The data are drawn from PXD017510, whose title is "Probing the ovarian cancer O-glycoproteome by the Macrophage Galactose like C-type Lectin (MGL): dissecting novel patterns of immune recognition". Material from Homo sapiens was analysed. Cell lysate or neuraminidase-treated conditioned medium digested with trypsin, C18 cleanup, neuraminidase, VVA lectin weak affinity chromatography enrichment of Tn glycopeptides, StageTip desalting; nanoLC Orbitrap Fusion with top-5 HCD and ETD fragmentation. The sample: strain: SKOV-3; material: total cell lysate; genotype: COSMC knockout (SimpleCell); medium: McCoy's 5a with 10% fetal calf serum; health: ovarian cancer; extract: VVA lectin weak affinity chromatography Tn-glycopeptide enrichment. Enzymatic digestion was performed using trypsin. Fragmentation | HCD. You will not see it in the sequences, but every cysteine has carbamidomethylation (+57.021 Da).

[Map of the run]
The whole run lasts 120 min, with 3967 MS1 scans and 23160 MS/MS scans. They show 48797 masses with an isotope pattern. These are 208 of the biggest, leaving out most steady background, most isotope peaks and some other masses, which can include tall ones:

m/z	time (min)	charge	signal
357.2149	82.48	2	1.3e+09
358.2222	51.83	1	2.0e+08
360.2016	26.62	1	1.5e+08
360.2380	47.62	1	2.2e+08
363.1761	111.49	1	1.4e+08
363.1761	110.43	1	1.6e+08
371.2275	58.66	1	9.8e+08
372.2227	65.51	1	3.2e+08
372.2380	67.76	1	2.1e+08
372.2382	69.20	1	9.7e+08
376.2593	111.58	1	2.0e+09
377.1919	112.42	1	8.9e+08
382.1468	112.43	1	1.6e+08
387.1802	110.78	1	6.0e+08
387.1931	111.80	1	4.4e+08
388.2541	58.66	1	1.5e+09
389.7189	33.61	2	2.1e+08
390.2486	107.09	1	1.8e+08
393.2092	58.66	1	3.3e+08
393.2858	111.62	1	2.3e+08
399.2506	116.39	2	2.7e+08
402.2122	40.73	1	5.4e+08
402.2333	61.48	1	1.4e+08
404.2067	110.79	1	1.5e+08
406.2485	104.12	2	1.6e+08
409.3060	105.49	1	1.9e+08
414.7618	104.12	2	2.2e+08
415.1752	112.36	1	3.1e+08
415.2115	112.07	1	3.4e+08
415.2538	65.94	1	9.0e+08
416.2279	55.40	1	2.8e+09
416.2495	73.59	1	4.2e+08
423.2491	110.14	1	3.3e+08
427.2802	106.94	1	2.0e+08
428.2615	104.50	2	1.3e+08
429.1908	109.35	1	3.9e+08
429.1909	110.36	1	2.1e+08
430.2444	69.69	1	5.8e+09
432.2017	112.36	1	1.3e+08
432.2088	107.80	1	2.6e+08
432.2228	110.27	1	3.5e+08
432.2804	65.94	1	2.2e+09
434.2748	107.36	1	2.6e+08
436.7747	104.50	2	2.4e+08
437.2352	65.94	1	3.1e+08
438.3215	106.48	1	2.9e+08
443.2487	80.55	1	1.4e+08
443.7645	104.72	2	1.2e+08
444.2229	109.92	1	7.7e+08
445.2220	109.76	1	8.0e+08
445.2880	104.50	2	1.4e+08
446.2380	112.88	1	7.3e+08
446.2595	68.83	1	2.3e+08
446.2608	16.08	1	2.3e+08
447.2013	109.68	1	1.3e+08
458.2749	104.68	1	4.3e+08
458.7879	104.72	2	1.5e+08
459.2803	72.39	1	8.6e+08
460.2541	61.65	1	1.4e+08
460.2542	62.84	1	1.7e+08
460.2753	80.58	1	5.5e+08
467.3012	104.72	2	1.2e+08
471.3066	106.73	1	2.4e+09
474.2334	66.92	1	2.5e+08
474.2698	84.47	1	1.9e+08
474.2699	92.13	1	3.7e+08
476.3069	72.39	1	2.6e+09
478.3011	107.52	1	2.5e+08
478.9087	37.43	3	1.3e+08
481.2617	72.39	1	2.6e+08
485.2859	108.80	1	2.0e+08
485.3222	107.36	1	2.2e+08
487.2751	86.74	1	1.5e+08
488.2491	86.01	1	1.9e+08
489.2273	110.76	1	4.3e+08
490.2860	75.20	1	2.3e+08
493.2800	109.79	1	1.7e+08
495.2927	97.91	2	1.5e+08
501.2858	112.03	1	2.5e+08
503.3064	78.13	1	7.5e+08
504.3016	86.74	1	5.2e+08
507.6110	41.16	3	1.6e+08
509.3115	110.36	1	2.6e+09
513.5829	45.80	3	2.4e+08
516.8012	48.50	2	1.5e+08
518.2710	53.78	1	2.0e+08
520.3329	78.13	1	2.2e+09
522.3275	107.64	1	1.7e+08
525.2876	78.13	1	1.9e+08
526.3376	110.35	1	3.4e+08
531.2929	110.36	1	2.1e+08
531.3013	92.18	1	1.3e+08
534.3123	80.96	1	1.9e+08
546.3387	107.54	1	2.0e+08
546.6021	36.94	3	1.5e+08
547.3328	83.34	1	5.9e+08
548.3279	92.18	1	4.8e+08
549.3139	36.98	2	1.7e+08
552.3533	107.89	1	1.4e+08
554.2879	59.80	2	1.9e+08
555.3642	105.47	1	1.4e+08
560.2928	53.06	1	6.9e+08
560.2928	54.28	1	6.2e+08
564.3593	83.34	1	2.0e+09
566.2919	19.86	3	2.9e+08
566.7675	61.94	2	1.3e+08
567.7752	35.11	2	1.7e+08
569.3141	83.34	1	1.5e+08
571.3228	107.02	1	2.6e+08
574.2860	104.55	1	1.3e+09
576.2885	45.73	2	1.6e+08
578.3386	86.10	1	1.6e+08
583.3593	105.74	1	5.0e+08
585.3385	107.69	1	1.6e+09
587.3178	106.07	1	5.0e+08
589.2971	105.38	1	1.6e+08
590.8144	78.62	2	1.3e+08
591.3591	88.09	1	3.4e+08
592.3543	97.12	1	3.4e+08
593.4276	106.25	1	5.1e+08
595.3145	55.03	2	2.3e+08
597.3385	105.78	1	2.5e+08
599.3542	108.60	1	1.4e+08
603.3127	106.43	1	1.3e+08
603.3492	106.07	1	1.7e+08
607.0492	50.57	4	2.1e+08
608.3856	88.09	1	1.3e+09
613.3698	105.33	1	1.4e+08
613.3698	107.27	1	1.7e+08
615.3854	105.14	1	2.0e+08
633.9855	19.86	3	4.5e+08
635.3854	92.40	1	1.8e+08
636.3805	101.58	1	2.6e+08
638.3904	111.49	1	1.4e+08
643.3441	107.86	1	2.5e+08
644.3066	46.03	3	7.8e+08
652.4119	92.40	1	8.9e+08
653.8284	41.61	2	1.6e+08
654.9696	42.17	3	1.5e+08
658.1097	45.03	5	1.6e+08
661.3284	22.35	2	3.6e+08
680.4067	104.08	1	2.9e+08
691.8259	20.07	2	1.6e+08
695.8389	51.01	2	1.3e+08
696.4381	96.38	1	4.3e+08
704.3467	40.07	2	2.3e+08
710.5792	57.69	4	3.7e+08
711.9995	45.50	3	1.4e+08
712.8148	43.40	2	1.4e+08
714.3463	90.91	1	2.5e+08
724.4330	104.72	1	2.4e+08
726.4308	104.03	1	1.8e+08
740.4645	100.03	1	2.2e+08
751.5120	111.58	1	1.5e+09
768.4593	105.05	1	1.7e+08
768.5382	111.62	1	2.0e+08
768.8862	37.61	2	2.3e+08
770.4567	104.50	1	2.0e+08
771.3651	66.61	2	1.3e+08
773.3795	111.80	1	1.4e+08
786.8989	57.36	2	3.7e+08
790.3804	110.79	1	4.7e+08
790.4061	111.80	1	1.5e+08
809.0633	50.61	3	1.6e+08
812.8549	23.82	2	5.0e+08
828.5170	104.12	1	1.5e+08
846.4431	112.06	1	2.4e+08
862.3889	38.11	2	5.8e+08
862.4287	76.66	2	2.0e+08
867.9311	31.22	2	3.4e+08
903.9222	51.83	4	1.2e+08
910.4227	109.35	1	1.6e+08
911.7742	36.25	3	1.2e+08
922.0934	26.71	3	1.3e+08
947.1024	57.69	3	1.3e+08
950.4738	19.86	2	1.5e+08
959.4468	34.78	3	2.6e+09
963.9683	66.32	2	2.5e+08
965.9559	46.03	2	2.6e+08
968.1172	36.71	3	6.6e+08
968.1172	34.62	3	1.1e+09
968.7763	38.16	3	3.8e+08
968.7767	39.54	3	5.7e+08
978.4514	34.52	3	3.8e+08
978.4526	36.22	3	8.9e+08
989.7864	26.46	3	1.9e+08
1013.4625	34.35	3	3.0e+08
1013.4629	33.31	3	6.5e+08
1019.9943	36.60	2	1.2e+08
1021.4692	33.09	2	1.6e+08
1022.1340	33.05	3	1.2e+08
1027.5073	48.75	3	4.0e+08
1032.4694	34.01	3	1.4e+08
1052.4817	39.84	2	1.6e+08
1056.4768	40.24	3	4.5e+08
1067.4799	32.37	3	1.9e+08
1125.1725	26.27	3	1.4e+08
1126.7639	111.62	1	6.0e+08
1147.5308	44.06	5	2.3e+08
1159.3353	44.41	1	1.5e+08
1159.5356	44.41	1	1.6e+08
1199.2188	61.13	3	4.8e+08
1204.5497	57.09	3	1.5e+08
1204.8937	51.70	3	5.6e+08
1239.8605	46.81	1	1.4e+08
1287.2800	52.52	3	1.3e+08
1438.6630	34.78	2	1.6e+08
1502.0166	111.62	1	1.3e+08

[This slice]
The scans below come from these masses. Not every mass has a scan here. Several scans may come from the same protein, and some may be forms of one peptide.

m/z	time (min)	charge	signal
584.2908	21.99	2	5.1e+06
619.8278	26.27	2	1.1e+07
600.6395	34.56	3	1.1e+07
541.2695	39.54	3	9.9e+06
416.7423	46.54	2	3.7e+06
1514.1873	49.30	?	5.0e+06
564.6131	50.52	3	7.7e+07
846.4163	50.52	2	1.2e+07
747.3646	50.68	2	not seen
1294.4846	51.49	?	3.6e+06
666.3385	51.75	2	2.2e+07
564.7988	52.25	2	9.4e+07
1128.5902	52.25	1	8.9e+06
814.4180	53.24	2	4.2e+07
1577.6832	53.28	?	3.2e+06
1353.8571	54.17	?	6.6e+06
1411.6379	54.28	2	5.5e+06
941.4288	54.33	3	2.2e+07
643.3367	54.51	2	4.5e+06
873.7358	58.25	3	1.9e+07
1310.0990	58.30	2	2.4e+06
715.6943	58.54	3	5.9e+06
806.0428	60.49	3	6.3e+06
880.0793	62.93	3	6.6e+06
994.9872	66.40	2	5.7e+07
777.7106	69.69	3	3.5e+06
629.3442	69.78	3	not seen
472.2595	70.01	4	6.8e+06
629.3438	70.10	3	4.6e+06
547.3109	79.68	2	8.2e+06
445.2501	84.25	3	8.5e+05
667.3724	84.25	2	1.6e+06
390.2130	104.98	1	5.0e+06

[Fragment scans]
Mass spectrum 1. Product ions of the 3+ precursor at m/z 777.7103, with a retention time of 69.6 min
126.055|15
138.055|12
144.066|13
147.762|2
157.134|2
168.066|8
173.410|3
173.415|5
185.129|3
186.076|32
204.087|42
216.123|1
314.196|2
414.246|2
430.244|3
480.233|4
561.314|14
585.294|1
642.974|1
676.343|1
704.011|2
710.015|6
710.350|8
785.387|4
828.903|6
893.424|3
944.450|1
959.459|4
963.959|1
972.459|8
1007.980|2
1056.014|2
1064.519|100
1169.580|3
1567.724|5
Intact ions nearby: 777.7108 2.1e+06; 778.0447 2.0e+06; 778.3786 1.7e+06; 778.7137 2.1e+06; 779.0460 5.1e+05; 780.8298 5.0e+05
Interpretation: LAGTESPVREEPGEDFPAAR, carrying O-linked sugar of composition HexNAc1 (+203.079 Da) at an undetermined site
Est. probability: 90%
Source protein: Transferrin receptor protein 1 (TFRC, P02786)
Labelled peaks:
1064.52 → Y0²⁺
204.09 → HexNAc
186.08 → HexNAc-H2O
561.31 → y5
144.07 → HexNAc fragment
138.06 → HexNAc fragment
710.35 → Y0³⁺+i
972.46 → y18²⁺
168.07 → HexNAc-2H2O
710.02 → Y0³⁺
828.90 → y15²⁺
1567.72 → b15
959.46 → y9
480.23 → y9²⁺
785.39 → y14²⁺
893.42 → y16²⁺
1169.58 → b11
185.13 → b2
157.13 → a2
1007.98 → y19²⁺
414.25 → y4
676.34 → y6
585.29 → b11²⁺

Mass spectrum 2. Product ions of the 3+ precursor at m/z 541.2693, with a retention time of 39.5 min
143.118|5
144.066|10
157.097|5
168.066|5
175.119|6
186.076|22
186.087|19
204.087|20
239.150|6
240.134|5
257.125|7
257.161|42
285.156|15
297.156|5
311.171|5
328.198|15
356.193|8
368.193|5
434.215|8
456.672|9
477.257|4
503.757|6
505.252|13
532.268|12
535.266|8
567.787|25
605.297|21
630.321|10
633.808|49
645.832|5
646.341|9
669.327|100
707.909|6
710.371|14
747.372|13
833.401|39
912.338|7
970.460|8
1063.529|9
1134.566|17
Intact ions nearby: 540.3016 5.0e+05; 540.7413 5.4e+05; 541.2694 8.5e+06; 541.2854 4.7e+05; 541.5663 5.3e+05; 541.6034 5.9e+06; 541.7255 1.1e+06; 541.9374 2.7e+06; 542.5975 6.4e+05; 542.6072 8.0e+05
Interpretation: GAGVAGPAAHPGVS(hexnac)DR
Est. probability: 80%
Source protein: Glucoside xylosyltransferase 1 (GXYLT1, Q4G148), if the peptide is right
Labelled peaks:
669.33 → y12²⁺
633.81 → y11²⁺
257.16 → a4
833.40 → y6
605.30 → y10²⁺
186.09 → b3
285.16 → b4
328.20 → a5
747.37 → y14²⁺
970.46 → y7
535.27 → parent-H2O³⁺
356.19 → b5
175.12 → y1
240.13 → internal PAA
297.16 → internal AGPA
157.10 → internal GV

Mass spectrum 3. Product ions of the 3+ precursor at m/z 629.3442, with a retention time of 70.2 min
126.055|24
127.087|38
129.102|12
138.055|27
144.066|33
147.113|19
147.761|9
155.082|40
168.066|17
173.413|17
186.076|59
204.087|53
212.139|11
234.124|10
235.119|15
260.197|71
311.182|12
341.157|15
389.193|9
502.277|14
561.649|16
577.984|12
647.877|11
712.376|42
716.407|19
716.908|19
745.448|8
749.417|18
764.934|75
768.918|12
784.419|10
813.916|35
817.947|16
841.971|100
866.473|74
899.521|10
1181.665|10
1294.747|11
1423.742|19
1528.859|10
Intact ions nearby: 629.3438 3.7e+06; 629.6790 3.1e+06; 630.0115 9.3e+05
Interpretation: GPPHLQIRPPS(O-HexNAc1)QDLK
Est. probability: 90%
Source protein: Endoplasmic reticulum mannosyl-oligosaccharide 1,2-alpha-mannosidase (MAN1B1, Q9UKM7)
Labelled peaks:
841.97 → Y0²⁺
764.93 → y13²⁺
260.20 → y2
186.08 → HexNAc-H2O
204.09 → HexNAc
712.38 → b13²⁺
155.08 → b2
127.09 → a2
144.07 → HexNAc fragment
138.06 → HexNAc fragment
1423.74 → b13
147.11 → y1
716.91 → y12²⁺+i
716.41 → y12²⁺
168.07 → HexNAc-2H2O
561.65 → Y0³⁺
235.12 → internal PH
502.28 → b5
768.92 → b14²⁺
129.10 → y1-H2O
647.88 → y11²⁺
1294.75 → y11
234.12 → b3-H2O
1528.86 → y13
784.42 → y7
1181.67 → y10
899.52 → b8
389.19 → b4
745.45 → internal PHLQIR

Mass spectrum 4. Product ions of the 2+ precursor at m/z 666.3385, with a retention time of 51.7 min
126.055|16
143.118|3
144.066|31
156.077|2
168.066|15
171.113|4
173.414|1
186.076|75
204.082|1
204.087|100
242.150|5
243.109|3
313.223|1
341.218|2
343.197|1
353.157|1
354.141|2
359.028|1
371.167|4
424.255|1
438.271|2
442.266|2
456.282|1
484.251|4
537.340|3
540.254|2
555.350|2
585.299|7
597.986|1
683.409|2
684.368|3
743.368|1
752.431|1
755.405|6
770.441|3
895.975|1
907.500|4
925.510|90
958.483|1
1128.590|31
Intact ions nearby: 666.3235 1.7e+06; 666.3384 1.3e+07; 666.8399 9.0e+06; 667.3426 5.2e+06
Interpretation: no confident match

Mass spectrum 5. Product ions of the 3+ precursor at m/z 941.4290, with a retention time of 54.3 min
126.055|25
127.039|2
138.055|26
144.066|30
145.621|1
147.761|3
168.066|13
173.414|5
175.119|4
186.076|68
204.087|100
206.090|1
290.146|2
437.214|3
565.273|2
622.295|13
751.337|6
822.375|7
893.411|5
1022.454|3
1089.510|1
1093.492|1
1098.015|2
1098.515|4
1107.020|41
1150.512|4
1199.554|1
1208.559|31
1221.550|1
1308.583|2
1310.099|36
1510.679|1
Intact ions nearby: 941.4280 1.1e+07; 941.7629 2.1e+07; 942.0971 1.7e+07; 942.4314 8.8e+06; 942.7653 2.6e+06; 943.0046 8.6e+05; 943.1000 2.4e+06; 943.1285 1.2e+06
Interpretation: KAEATTTTTSAGAEAAEGQFDR with O-linked sugar of composition HexNAc3 (+609.238 Da) (unlocalised)
Est. probability: 90%
Source protein: Carboxypeptidase D (CPD, O75976)
Labelled peaks:
204.09 → HexNAc
186.08 → HexNAc-H2O
1107.02 → Y0²⁺
1208.56 → Y1²⁺
144.07 → HexNAc fragment
138.06 → HexNAc fragment
168.07 → HexNAc-2H2O
622.30 → y5
822.38 → y7
751.34 → y6
893.41 → y8
175.12 → y1
1150.51 → y11
437.21 → y3
1022.45 → y9
1308.58 → y13
290.15 → y2
565.27 → y4
1221.55 → y12
1093.49 → y10
1510.68 → y15

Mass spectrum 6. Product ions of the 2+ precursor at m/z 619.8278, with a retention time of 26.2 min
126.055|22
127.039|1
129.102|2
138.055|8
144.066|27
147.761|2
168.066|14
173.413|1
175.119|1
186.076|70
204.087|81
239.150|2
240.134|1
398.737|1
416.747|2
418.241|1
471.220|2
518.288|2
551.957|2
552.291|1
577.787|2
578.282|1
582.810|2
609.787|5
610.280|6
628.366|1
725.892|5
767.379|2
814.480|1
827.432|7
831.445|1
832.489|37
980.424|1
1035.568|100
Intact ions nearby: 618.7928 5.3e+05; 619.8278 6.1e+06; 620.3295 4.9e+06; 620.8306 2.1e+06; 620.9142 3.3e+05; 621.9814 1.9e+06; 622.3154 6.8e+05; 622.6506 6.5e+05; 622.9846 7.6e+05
Interpretation: no peptide assigned

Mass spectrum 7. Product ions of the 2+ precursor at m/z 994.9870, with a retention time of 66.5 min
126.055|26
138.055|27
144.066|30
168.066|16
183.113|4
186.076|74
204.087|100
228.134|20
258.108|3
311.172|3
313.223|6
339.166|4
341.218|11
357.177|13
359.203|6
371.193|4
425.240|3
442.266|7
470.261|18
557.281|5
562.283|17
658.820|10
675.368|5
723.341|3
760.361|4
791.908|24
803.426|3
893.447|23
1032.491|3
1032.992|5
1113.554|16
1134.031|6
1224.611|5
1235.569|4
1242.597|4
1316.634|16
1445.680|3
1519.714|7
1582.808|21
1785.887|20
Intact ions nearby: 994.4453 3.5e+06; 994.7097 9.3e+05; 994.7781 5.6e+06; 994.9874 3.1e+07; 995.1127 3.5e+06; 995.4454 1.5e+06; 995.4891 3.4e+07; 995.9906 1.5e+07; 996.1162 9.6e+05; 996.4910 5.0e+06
Interpretation: none found

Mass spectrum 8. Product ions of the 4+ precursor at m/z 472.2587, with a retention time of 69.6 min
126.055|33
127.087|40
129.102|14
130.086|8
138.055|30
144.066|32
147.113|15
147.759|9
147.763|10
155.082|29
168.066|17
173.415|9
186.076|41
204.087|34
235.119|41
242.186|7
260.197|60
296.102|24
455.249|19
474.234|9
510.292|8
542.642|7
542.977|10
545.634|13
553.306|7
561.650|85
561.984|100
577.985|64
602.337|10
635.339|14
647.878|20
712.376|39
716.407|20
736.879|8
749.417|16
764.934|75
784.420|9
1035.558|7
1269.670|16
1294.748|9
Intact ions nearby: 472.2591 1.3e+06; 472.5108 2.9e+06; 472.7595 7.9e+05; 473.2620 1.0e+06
Interpretation: GPPHLQIRPPS(O-HexNAc1)QDLK
Est. probability: 90%
Source protein: Endoplasmic reticulum mannosyl-oligosaccharide 1,2-alpha-mannosidase (MAN1B1, Q9UKM7)
Labelled peaks:
561.98 → Y0³⁺+i
561.65 → Y0³⁺
764.93 → y13²⁺
260.20 → y2
186.08 → HexNAc-H2O
235.12 → internal PH
127.09 → a2
712.38 → b13²⁺
204.09 → HexNAc
144.07 → HexNAc fragment
138.06 → HexNAc fragment
155.08 → b2
647.88 → y11²⁺
716.41 → y12²⁺
168.07 → HexNAc-2H2O
147.11 → y1
129.10 → y1-H2O
542.98 → y14³⁺+i
1294.75 → y11
784.42 → y7
510.29 → y13³⁺
130.09 → y1-NH3
542.64 → y14³⁺
242.19 → y2-H2O

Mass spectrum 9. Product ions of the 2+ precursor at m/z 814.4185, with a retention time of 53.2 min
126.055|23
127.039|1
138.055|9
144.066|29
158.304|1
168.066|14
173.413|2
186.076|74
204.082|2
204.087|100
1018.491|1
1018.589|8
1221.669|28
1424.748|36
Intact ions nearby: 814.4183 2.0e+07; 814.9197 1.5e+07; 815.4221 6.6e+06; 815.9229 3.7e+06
Interpretation: none found

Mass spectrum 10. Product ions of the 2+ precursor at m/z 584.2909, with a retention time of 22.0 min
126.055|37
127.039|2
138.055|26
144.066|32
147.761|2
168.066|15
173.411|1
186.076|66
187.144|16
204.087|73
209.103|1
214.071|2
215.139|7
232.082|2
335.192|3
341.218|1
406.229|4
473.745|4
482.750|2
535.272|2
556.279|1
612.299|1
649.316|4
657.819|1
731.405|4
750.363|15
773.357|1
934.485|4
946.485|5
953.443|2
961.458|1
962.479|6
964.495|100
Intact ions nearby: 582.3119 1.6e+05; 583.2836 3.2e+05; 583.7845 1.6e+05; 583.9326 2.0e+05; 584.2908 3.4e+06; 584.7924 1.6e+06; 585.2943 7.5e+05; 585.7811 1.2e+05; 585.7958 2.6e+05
Interpretation: TLTNEASTK with O-linked sugar of composition HexNAc1 (+203.079 Da) (unlocalised)
Est. probability: 90%
Source protein: Beta-1,4-galactosyltransferase 4 (B4GALT4, O60513)
Labelled peaks:
964.50 → Y0
204.09 → HexNAc
186.08 → HexNAc-H2O
144.07 → HexNAc fragment
138.06 → HexNAc fragment
187.14 → a2
168.07 → HexNAc-2H2O
750.36 → y7
215.14 → b2
406.23 → y4
649.32 → y6
335.19 → y3
482.75 → Y0²⁺
535.27 → y5
612.30 → b6-H2O

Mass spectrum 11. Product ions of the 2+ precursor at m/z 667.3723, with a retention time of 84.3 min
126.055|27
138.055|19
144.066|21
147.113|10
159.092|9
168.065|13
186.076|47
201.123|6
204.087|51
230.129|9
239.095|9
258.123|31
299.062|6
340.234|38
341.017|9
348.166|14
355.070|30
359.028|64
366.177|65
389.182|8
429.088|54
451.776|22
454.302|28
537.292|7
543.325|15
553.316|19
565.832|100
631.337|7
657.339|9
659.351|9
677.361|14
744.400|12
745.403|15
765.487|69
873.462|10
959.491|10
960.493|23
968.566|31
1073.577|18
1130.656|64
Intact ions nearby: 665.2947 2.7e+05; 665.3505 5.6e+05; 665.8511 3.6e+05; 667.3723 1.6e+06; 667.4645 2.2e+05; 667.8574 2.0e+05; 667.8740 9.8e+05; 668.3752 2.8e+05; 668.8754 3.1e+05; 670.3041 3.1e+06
Interpretation: DLHPT(O-HexNAc1)LPPLK
Est. probability: 90%
Source protein: Bone morphogenetic protein receptor type-1B (BMPR1B, O00238)
Labelled peaks:
565.83 → Y0²⁺
765.49 → y7
366.18 → b3
1130.66 → Y0
204.09 → HexNAc
186.08 → HexNAc-H2O
454.30 → y4
451.78 → y8²⁺
144.07 → HexNAc fragment
138.06 → HexNAc fragment
677.36 → b6
348.17 → b3-H2O
168.07 → HexNAc-2H2O
147.11 → y1
659.35 → b6-H2O
201.12 → a2

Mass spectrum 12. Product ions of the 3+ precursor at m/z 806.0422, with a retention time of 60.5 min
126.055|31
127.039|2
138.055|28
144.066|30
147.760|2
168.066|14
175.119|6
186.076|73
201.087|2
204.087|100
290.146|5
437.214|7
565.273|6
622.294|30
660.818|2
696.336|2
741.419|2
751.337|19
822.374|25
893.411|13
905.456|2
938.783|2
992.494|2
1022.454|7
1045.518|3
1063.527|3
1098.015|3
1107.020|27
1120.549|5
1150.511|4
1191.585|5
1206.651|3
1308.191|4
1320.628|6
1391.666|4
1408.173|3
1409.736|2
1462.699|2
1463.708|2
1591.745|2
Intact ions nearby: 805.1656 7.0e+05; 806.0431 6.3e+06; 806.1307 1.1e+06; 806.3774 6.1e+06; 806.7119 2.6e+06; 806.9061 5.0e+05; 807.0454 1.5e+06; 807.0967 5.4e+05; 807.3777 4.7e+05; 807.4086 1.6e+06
Interpretation: KAEATTTTTSAGAEAAEGQFDR with O-linked sugar of composition HexNAc1 (+203.079 Da) (unlocalised)
Est. probability: 90%
Source protein: Carboxypeptidase D (CPD, O75976)
Labelled peaks:
204.09 → HexNAc
186.08 → HexNAc-H2O
622.29 → y5
144.07 → HexNAc fragment
138.06 → HexNAc fragment
1107.02 → Y0²⁺
822.37 → y7
751.34 → y6
168.07 → HexNAc-2H2O
893.41 → y8
437.21 → y3
1022.45 → y9
565.27 → y4
1320.63 → b14
175.12 → y1
1191.59 → b13
1120.55 → b12
290.15 → y2
1150.51 → y11
1391.67 → b15
1063.53 → b11
1045.52 → b11-H2O
201.09 → internal AE
1462.70 → b16
1463.71 → b16+i
660.82 → b14²⁺
992.49 → b10
696.34 → b15²⁺
1591.75 → b17
905.46 → b9

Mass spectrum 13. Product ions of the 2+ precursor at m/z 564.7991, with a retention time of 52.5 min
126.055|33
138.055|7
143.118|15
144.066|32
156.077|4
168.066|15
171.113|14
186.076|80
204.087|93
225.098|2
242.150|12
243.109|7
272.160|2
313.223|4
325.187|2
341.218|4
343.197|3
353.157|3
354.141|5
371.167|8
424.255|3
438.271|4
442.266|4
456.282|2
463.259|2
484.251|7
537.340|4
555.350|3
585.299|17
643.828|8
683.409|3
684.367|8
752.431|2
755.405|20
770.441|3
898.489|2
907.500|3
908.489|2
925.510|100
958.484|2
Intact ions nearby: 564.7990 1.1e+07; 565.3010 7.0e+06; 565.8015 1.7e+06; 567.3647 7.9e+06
Interpretation: AVAVTLQSH, carrying O-linked sugar of composition HexNAc1 (+203.079 Da) at an undetermined site
Est. probability: 90%
Source protein: Protein YIPF3 (YIPF3, Q9GZM5)
Labelled peaks:
925.51 → Y0
204.09 → HexNAc
186.08 → HexNAc-H2O
144.07 → HexNAc fragment
755.41 → y7
585.30 → y5
168.07 → HexNAc-2H2O
143.12 → a2
171.11 → b2
242.15 → b3
371.17 → y3
684.37 → y6
484.25 → y4
243.11 → y2
138.06 → HexNAc fragment
354.14 → y3-NH3
537.34 → b6-H2O
156.08 → y1
341.22 → b4
442.27 → b5
313.22 → a4
353.16 → y3-H2O
555.35 → b6
770.44 → b8
343.20 → internal TLQ
424.26 → b5-H2O
683.41 → b7
463.26 → Y0²⁺
272.16 → internal AVT
325.19 → internal TLQ-H2O
225.10 → y2-H2O
752.43 → b8-H2O

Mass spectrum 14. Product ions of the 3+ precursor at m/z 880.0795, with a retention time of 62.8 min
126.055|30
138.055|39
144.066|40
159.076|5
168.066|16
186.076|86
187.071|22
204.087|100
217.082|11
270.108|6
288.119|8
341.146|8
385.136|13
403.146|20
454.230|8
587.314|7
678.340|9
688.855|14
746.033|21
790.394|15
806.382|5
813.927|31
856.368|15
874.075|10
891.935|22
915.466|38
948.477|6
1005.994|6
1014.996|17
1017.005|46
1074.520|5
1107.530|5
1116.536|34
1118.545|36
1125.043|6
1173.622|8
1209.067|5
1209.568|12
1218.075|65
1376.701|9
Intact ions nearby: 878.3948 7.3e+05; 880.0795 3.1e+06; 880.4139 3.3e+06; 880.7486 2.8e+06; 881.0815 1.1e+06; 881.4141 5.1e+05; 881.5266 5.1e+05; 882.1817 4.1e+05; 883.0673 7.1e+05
Interpretation: no reliable match

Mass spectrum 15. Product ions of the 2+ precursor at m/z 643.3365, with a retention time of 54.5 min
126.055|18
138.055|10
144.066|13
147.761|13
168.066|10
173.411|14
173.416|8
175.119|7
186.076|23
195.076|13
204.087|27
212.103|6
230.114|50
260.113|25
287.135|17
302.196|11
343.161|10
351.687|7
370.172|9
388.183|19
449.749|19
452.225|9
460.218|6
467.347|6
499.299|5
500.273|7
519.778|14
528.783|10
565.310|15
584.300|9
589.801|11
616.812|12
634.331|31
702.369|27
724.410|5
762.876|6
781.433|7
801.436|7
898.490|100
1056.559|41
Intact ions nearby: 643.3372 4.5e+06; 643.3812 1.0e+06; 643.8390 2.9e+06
Interpretation: TQGTPVHLNYR
Est. probability: 99%
Source protein: Endoplasmic reticulum mannosyl-oligosaccharide 1,2-alpha-mannosidase (MAN1B1, Q9UKM7)
Labelled peaks:
898.49 → y7
230.11 → b2
1056.56 → y9
634.33 → parent-H2O²⁺
702.37 → y5
449.75 → y7²⁺
388.18 → b4
287.14 → b3
565.31 → y4
519.78 → y9-H2O²⁺
528.78 → y9²⁺
452.23 → y3
584.30 → b6
370.17 → b4-H2O
801.44 → y6
500.27 → y8²⁺
351.69 → y5²⁺
175.12 → y1
212.10 → b2-H2O

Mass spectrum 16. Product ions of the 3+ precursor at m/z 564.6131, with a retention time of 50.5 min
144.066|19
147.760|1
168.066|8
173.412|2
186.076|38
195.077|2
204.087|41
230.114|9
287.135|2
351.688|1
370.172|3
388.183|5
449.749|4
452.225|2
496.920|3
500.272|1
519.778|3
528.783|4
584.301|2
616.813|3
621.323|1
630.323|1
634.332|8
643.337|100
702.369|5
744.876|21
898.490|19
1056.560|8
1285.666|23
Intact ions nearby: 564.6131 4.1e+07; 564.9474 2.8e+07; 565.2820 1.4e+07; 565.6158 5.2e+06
Interpretation: no peptide assigned

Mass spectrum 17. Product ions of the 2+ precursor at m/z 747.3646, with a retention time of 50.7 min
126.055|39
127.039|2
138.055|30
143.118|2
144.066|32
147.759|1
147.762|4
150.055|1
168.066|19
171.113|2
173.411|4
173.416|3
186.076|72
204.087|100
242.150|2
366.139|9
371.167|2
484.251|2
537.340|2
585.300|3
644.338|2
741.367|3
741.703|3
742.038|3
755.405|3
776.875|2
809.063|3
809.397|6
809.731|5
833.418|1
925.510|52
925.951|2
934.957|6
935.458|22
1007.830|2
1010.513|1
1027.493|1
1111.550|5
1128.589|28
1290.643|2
Interpretation: AVAVTLQSH with O-linked sugar of composition HexNAc2Hex1 (+568.212 Da); the site is not settled
Est. probability: 90%
Source protein: Protein YIPF3 (YIPF3, Q9GZM5)
Labelled peaks:
204.09 → HexNAc
186.08 → HexNAc-H2O
925.51 → Y0
144.07 → HexNAc fragment
138.06 → HexNAc fragment
1128.59 → Y1
168.07 → HexNAc-2H2O
366.14 → HexHexNAc
755.41 → y7
585.30 → y5
143.12 → a2
371.17 → y3
171.11 → b2
484.25 → y4
537.34 → b6-H2O
242.15 → b3

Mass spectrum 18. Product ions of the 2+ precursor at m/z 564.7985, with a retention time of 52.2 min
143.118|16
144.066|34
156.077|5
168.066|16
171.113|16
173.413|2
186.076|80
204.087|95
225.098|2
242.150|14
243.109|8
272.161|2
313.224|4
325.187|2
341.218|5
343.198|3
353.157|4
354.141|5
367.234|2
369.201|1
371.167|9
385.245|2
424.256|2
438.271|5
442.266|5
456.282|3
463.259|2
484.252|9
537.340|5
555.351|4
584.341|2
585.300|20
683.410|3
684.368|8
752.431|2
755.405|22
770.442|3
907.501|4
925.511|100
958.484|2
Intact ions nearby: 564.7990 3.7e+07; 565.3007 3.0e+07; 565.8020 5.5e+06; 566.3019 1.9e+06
Interpretation: AVAVT(hexnac)LQSH
Est. probability: 60%
Source protein: Protein YIPF3 (YIPF3, Q9GZM5), if the peptide is right
Labelled peaks:
171.11 → b2
143.12 → a2
242.15 → b3
484.25 → y4
371.17 → y3
243.11 → y2
156.08 → y1
354.14 → y3-NH3
341.22 → b4
353.16 → y3-H2O
313.22 → a4
958.48 → y7
225.10 → y2-H2O

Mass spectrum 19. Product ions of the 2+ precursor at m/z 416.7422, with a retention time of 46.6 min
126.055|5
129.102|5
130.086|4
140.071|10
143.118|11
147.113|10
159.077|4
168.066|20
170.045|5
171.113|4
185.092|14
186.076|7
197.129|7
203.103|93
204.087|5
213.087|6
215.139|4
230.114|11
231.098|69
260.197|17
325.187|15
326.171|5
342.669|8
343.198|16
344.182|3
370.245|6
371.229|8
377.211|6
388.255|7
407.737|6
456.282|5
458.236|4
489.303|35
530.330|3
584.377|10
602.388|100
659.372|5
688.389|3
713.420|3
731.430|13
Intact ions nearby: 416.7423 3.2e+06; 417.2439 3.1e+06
Interpretation: TELTQIK
Est. probability: 99%
Source protein: RNA-binding protein Raly (RALY, Q9UKM9)
Labelled peaks:
602.39 → y5
203.10 → a2
231.10 → b2
489.30 → y4
260.20 → y2
343.20 → internal LTQ
325.19 → internal LTQ-H2O
731.43 → y6
230.11 → internal TQ
584.38 → y5-H2O
147.11 → y1
371.23 → y3-NH3
388.26 → y3
197.13 → internal LT-H2O
213.09 → b2-H2O
407.74 → parent-H2O²⁺
370.25 → y3-H2O
129.10 → y1-H2O
456.28 → internal LTQI
326.17 → b3-H2O
130.09 → y1-NH3
215.14 → internal LT
344.18 → b3
713.42 → y6-H2O

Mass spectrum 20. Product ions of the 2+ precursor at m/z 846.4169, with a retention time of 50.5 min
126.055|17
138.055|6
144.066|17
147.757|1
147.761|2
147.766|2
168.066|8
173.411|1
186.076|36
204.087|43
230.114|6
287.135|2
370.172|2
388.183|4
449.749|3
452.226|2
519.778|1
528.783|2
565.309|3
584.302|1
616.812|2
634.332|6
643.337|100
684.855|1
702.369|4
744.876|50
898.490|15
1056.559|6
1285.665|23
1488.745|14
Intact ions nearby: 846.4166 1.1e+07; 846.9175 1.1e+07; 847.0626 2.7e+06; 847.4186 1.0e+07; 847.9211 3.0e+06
Interpretation: TQGTPVHLNYR and O-linked sugar of composition HexNAc2 (+406.159 Da), position not fixed by the fragments
Est. probability: 90%
Source protein: Endoplasmic reticulum mannosyl-oligosaccharide 1,2-alpha-mannosidase (MAN1B1, Q9UKM7)
Labelled peaks:
643.34 → Y0²⁺
744.88 → Y1²⁺
204.09 → HexNAc
186.08 → HexNAc-H2O
1285.67 → Y0
144.07 → HexNAc fragment
898.49 → y7
1488.75 → Y1
168.07 → HexNAc-2H2O
138.06 → HexNAc fragment
230.11 → b2
1056.56 → y9
388.18 → b4
702.37 → y5
449.75 → y7²⁺
565.31 → y4
370.17 → b4-H2O
528.78 → y9²⁺
452.23 → y3
287.14 → b3
519.78 → y9-H2O²⁺
584.30 → b6

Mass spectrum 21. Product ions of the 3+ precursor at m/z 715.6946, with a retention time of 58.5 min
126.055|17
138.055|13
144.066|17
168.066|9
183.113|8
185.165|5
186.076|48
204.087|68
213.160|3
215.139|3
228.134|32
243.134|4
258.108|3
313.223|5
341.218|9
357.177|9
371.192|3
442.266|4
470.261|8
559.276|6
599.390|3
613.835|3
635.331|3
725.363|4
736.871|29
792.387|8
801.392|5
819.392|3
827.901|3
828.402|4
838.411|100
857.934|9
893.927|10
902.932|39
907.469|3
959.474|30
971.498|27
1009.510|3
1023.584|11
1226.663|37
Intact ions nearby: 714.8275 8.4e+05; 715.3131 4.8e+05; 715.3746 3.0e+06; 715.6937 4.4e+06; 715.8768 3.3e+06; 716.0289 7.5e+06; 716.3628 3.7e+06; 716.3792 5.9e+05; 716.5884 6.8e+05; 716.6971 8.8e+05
Interpretation: GAVIEPEQGT(hexnac)ELPS(hexnac)RR
Est. probability: 35%
Source protein: Endoplasmic reticulum mannosyl-oligosaccharide 1,2-alpha-mannosidase (MAN1B1, Q9UKM7), if the peptide is right
Labelled peaks:
838.41 → y11²⁺
902.93 → y12²⁺
228.13 → b3
959.47 → y13²⁺
893.93 → y12-H2O²⁺
341.22 → b4
470.26 → b5
313.22 → a4
442.27 → a5
725.36 → y9²⁺

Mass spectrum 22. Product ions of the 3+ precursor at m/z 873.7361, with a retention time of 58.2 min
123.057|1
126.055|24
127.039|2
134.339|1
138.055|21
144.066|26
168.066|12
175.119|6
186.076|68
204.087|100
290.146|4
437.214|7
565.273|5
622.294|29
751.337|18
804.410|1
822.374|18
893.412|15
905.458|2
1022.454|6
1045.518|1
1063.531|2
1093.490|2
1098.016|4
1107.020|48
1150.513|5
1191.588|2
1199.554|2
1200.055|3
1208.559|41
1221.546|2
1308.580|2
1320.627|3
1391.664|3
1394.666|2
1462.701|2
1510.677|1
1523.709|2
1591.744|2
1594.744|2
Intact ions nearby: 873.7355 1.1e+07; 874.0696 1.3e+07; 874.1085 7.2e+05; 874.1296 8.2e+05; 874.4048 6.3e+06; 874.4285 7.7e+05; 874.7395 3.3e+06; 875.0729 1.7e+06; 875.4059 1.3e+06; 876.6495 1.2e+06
Interpretation: KAEATTTTTSAGAEAAEGQFDR, carrying O-linked sugar of composition HexNAc2 (+406.159 Da) at an undetermined site
Est. probability: 90%
Source protein: Carboxypeptidase D (CPD, O75976)
Labelled peaks:
204.09 → HexNAc
186.08 → HexNAc-H2O
1107.02 → Y0²⁺
1208.56 → Y1²⁺
622.29 → y5
144.07 → HexNAc fragment
138.06 → HexNAc fragment
751.34 → y6
822.37 → y7
893.41 → y8
168.07 → HexNAc-2H2O
437.21 → y3
175.12 → y1
1022.45 → y9
1150.51 → y11
565.27 → y4
290.15 → y2
1391.66 → b15
1320.63 → b14
1308.58 → y13
1221.55 → y12
1191.59 → b13
1591.74 → b17
1093.49 → y10
1063.53 → b11
1462.70 → b16
905.46 → b9
1510.68 → y15
1045.52 → b11-H2O
804.41 → b8

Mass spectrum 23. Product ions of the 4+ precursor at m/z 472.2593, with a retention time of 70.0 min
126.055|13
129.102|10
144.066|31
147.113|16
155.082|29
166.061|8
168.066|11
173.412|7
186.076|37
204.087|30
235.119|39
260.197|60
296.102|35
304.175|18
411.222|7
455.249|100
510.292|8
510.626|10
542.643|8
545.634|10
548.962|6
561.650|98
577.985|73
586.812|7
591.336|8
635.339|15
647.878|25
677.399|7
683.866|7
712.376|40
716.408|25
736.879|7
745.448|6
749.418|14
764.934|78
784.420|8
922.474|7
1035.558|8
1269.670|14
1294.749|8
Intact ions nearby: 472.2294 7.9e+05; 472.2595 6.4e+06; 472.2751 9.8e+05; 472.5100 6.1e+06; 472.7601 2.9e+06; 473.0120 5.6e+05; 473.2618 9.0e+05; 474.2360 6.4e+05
Interpretation: unknown

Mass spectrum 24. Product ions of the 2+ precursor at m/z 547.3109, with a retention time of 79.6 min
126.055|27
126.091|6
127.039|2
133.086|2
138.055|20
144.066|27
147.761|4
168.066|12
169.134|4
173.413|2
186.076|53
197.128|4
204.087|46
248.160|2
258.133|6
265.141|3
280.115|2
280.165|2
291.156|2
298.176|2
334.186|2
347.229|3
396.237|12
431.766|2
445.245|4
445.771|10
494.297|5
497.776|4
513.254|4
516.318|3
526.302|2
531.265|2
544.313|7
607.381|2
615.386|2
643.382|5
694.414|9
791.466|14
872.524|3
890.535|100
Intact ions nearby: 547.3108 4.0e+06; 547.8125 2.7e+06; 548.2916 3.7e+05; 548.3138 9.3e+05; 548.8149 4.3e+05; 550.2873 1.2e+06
Interpretation: VPSLFVTK, carrying O-linked sugar of composition HexNAc1 (+203.079 Da) at an undetermined site
Est. probability: 90%
Source protein: Isoform Beta of Tissue factor pathway inhibitor (TFPI, P10646-2)
Labelled peaks:
890.54 → Y0
186.08 → HexNAc-H2O
204.09 → HexNAc
144.07 → HexNAc fragment
138.06 → HexNAc fragment
791.47 → y7
168.07 → HexNAc-2H2O
396.24 → y7²⁺
445.77 → Y0²⁺
694.41 → y6
544.31 → b5
494.30 → y4
643.38 → b6
169.13 → a2
197.13 → b2
445.25 → internal PSLF
347.23 → y3
516.32 → a5
248.16 → y2
615.39 → a6
607.38 → y5
298.18 → internal PSL
280.17 → internal PSL-H2O
526.30 → b5-H2O

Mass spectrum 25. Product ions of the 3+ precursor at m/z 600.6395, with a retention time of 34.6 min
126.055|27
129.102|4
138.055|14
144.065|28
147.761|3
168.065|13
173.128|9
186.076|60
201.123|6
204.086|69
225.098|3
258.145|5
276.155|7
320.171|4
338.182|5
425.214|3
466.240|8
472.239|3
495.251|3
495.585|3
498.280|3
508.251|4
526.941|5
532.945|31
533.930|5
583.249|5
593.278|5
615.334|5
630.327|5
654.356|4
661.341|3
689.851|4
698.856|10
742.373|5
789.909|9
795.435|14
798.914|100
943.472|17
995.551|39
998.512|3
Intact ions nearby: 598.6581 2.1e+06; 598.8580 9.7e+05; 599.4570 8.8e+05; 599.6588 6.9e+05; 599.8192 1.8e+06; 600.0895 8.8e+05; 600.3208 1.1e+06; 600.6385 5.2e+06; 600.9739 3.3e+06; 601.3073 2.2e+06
Interpretation: LSHSTKPSGSPLEEK plus O-linked sugar of composition HexNAc1 (+203.079 Da), site not determined
Est. probability: 90%
Source protein: Matrilin-2 (MATN2, O00339)
Labelled peaks:
798.91 → Y0²⁺
204.09 → HexNAc
186.08 → HexNAc-H2O
532.95 → Y0³⁺
144.07 → HexNAc fragment
943.47 → y9
138.06 → HexNAc fragment
168.07 → HexNAc-2H2O
698.86 → y13²⁺
173.13 → a2
466.24 → y13³⁺
276.16 → y2
201.12 → b2
742.37 → y14²⁺
630.33 → y12²⁺
338.18 → b3
258.15 → y2-H2O
615.33 → y5
654.36 → b6
689.85 → y13-H2O²⁺
320.17 → b3-H2O
129.10 → y1-H2O
508.25 → b5-H2O
495.59 → y14³⁺+i
472.24 → y9²⁺
661.34 → b13²⁺
495.25 → y14³⁺
225.10 → internal SH
425.21 → b4

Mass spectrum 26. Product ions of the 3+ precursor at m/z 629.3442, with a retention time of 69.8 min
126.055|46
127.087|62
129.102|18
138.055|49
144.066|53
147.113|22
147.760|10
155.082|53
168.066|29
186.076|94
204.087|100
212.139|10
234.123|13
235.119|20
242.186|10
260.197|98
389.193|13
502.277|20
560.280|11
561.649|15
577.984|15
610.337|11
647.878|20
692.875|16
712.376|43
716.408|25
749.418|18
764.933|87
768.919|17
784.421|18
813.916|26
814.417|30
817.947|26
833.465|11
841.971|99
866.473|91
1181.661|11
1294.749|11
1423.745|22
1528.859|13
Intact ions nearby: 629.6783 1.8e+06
Interpretation: GPPHLQIRPPS(O-HexNAc1)QDLK
Est. probability: 90%
Source protein: Endoplasmic reticulum mannosyl-oligosaccharide 1,2-alpha-mannosidase (MAN1B1, Q9UKM7)
Labelled peaks:
204.09 → HexNAc
841.97 → Y0²⁺
260.20 → y2
186.08 → HexNAc-H2O
764.93 → y13²⁺
127.09 → a2
144.07 → HexNAc fragment
155.08 → b2
138.06 → HexNAc fragment
712.38 → b13²⁺
168.07 → HexNAc-2H2O
716.41 → y12²⁺
147.11 → y1
1423.75 → b13
235.12 → internal PH
502.28 → b5
647.88 → y11²⁺
129.10 → y1-H2O
784.42 → y7
768.92 → b14²⁺
561.65 → Y0³⁺
389.19 → b4
234.12 → b3-H2O
1528.86 → y13
1181.66 → y10
1294.75 → y11
242.19 → y2-H2O

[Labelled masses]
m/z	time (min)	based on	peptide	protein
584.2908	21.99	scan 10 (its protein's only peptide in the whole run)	TLTNEASTK, carrying O-linked sugar of composition HexNAc1 (+203.079 Da) at an undetermined site	B4GALT4 (rests on one peptide)
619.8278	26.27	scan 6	unknown	-
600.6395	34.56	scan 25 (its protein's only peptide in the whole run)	LSHSTKPSGSPLEEK with O-linked sugar of composition HexNAc1 (+203.079 Da) (unlocalised)	MATN2 (rests on one peptide)
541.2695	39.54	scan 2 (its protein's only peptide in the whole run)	GAGVAGPAAHPGVS(hexnac)DR (uncertain)	GXYLT1, if the peptide is right (rests on one peptide)
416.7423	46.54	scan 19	TELTQIK	RALY
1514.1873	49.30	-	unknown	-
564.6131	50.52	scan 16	unknown	-
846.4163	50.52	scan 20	TQGTPVHLNYR with O-linked sugar of composition HexNAc2 (+406.159 Da) (unlocalised)	MAN1B1
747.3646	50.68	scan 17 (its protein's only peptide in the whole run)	AVAVTLQSH, carrying O-linked sugar of composition HexNAc2Hex1 (+568.212 Da) at an undetermined site	YIPF3 (rests on one peptide)
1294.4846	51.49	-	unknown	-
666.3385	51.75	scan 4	unknown	-
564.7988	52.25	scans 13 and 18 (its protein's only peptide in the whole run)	AVAVTLQSH and O-linked sugar of composition HexNAc1 (+203.079 Da), position not fixed by the fragments	YIPF3 (rests on one peptide)
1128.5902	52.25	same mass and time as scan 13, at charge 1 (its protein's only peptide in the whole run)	AVAVTLQSH with O-linked sugar of composition HexNAc1 (+203.079 Da) (unlocalised)	YIPF3 (rests on one peptide)
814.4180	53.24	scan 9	unknown	-
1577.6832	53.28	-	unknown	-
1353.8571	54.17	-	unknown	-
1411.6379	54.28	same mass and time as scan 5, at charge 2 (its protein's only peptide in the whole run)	KAEATTTTTSAGAEAAEGQFDR and O-linked sugar of composition HexNAc3 (+609.238 Da), position not fixed by the fragments	CPD (rests on one peptide)
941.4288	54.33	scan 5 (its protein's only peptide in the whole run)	KAEATTTTTSAGAEAAEGQFDR with O-linked sugar of composition HexNAc3 (+609.238 Da) (unlocalised)	CPD (rests on one peptide)
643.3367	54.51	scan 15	TQGTPVHLNYR	MAN1B1
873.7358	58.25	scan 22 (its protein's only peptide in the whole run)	KAEATTTTTSAGAEAAEGQFDR plus O-linked sugar of composition HexNAc2 (+406.159 Da), site not determined	CPD (rests on one peptide)
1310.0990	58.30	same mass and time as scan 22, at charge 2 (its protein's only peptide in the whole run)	KAEATTTTTSAGAEAAEGQFDR, carrying O-linked sugar of composition HexNAc2 (+406.159 Da) at an undetermined site	CPD (rests on one peptide)
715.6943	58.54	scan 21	GAVIEPEQGT(hexnac)ELPS(hexnac)RR (only a guess)	MAN1B1, if the peptide is right
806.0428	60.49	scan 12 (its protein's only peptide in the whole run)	KAEATTTTTSAGAEAAEGQFDR with O-linked sugar of composition HexNAc1 (+203.079 Da); the site is not settled	CPD (rests on one peptide)
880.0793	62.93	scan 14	unknown	-
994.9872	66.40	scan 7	unknown	-
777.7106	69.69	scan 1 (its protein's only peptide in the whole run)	LAGTESPVREEPGEDFPAAR with O-linked sugar of composition HexNAc1 (+203.079 Da) (unlocalised)	TFRC (rests on one peptide)
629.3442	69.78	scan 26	GPPHLQIRPPS(O-HexNAc1)QDLK	MAN1B1
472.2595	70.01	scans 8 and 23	GPPHLQIRPPS(O-HexNAc1)QDLK	MAN1B1
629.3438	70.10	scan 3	GPPHLQIRPPS(O-HexNAc1)QDLK	MAN1B1
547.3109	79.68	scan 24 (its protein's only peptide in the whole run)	VPSLFVTK and O-linked sugar of composition HexNAc1 (+203.079 Da), position not fixed by the fragments	TFPI (rests on one peptide)
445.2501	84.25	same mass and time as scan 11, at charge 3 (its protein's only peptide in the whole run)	DLHPT(O-HexNAc1)LPPLK	BMPR1B (rests on one peptide)
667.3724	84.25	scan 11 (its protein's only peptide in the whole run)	DLHPT(O-HexNAc1)LPPLK	BMPR1B (rests on one peptide)
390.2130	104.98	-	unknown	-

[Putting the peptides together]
- Scans 3, 8, 15, 20 and 26: 2 peptides of Endoplasmic reticulum mannosyl-oligosaccharide 1,2-alpha-mannosidase (MAN1B1, Q9UKM7). These scans cover residues 164-178 and 239-249 of its 699 residues. Scan 21 may belong here too.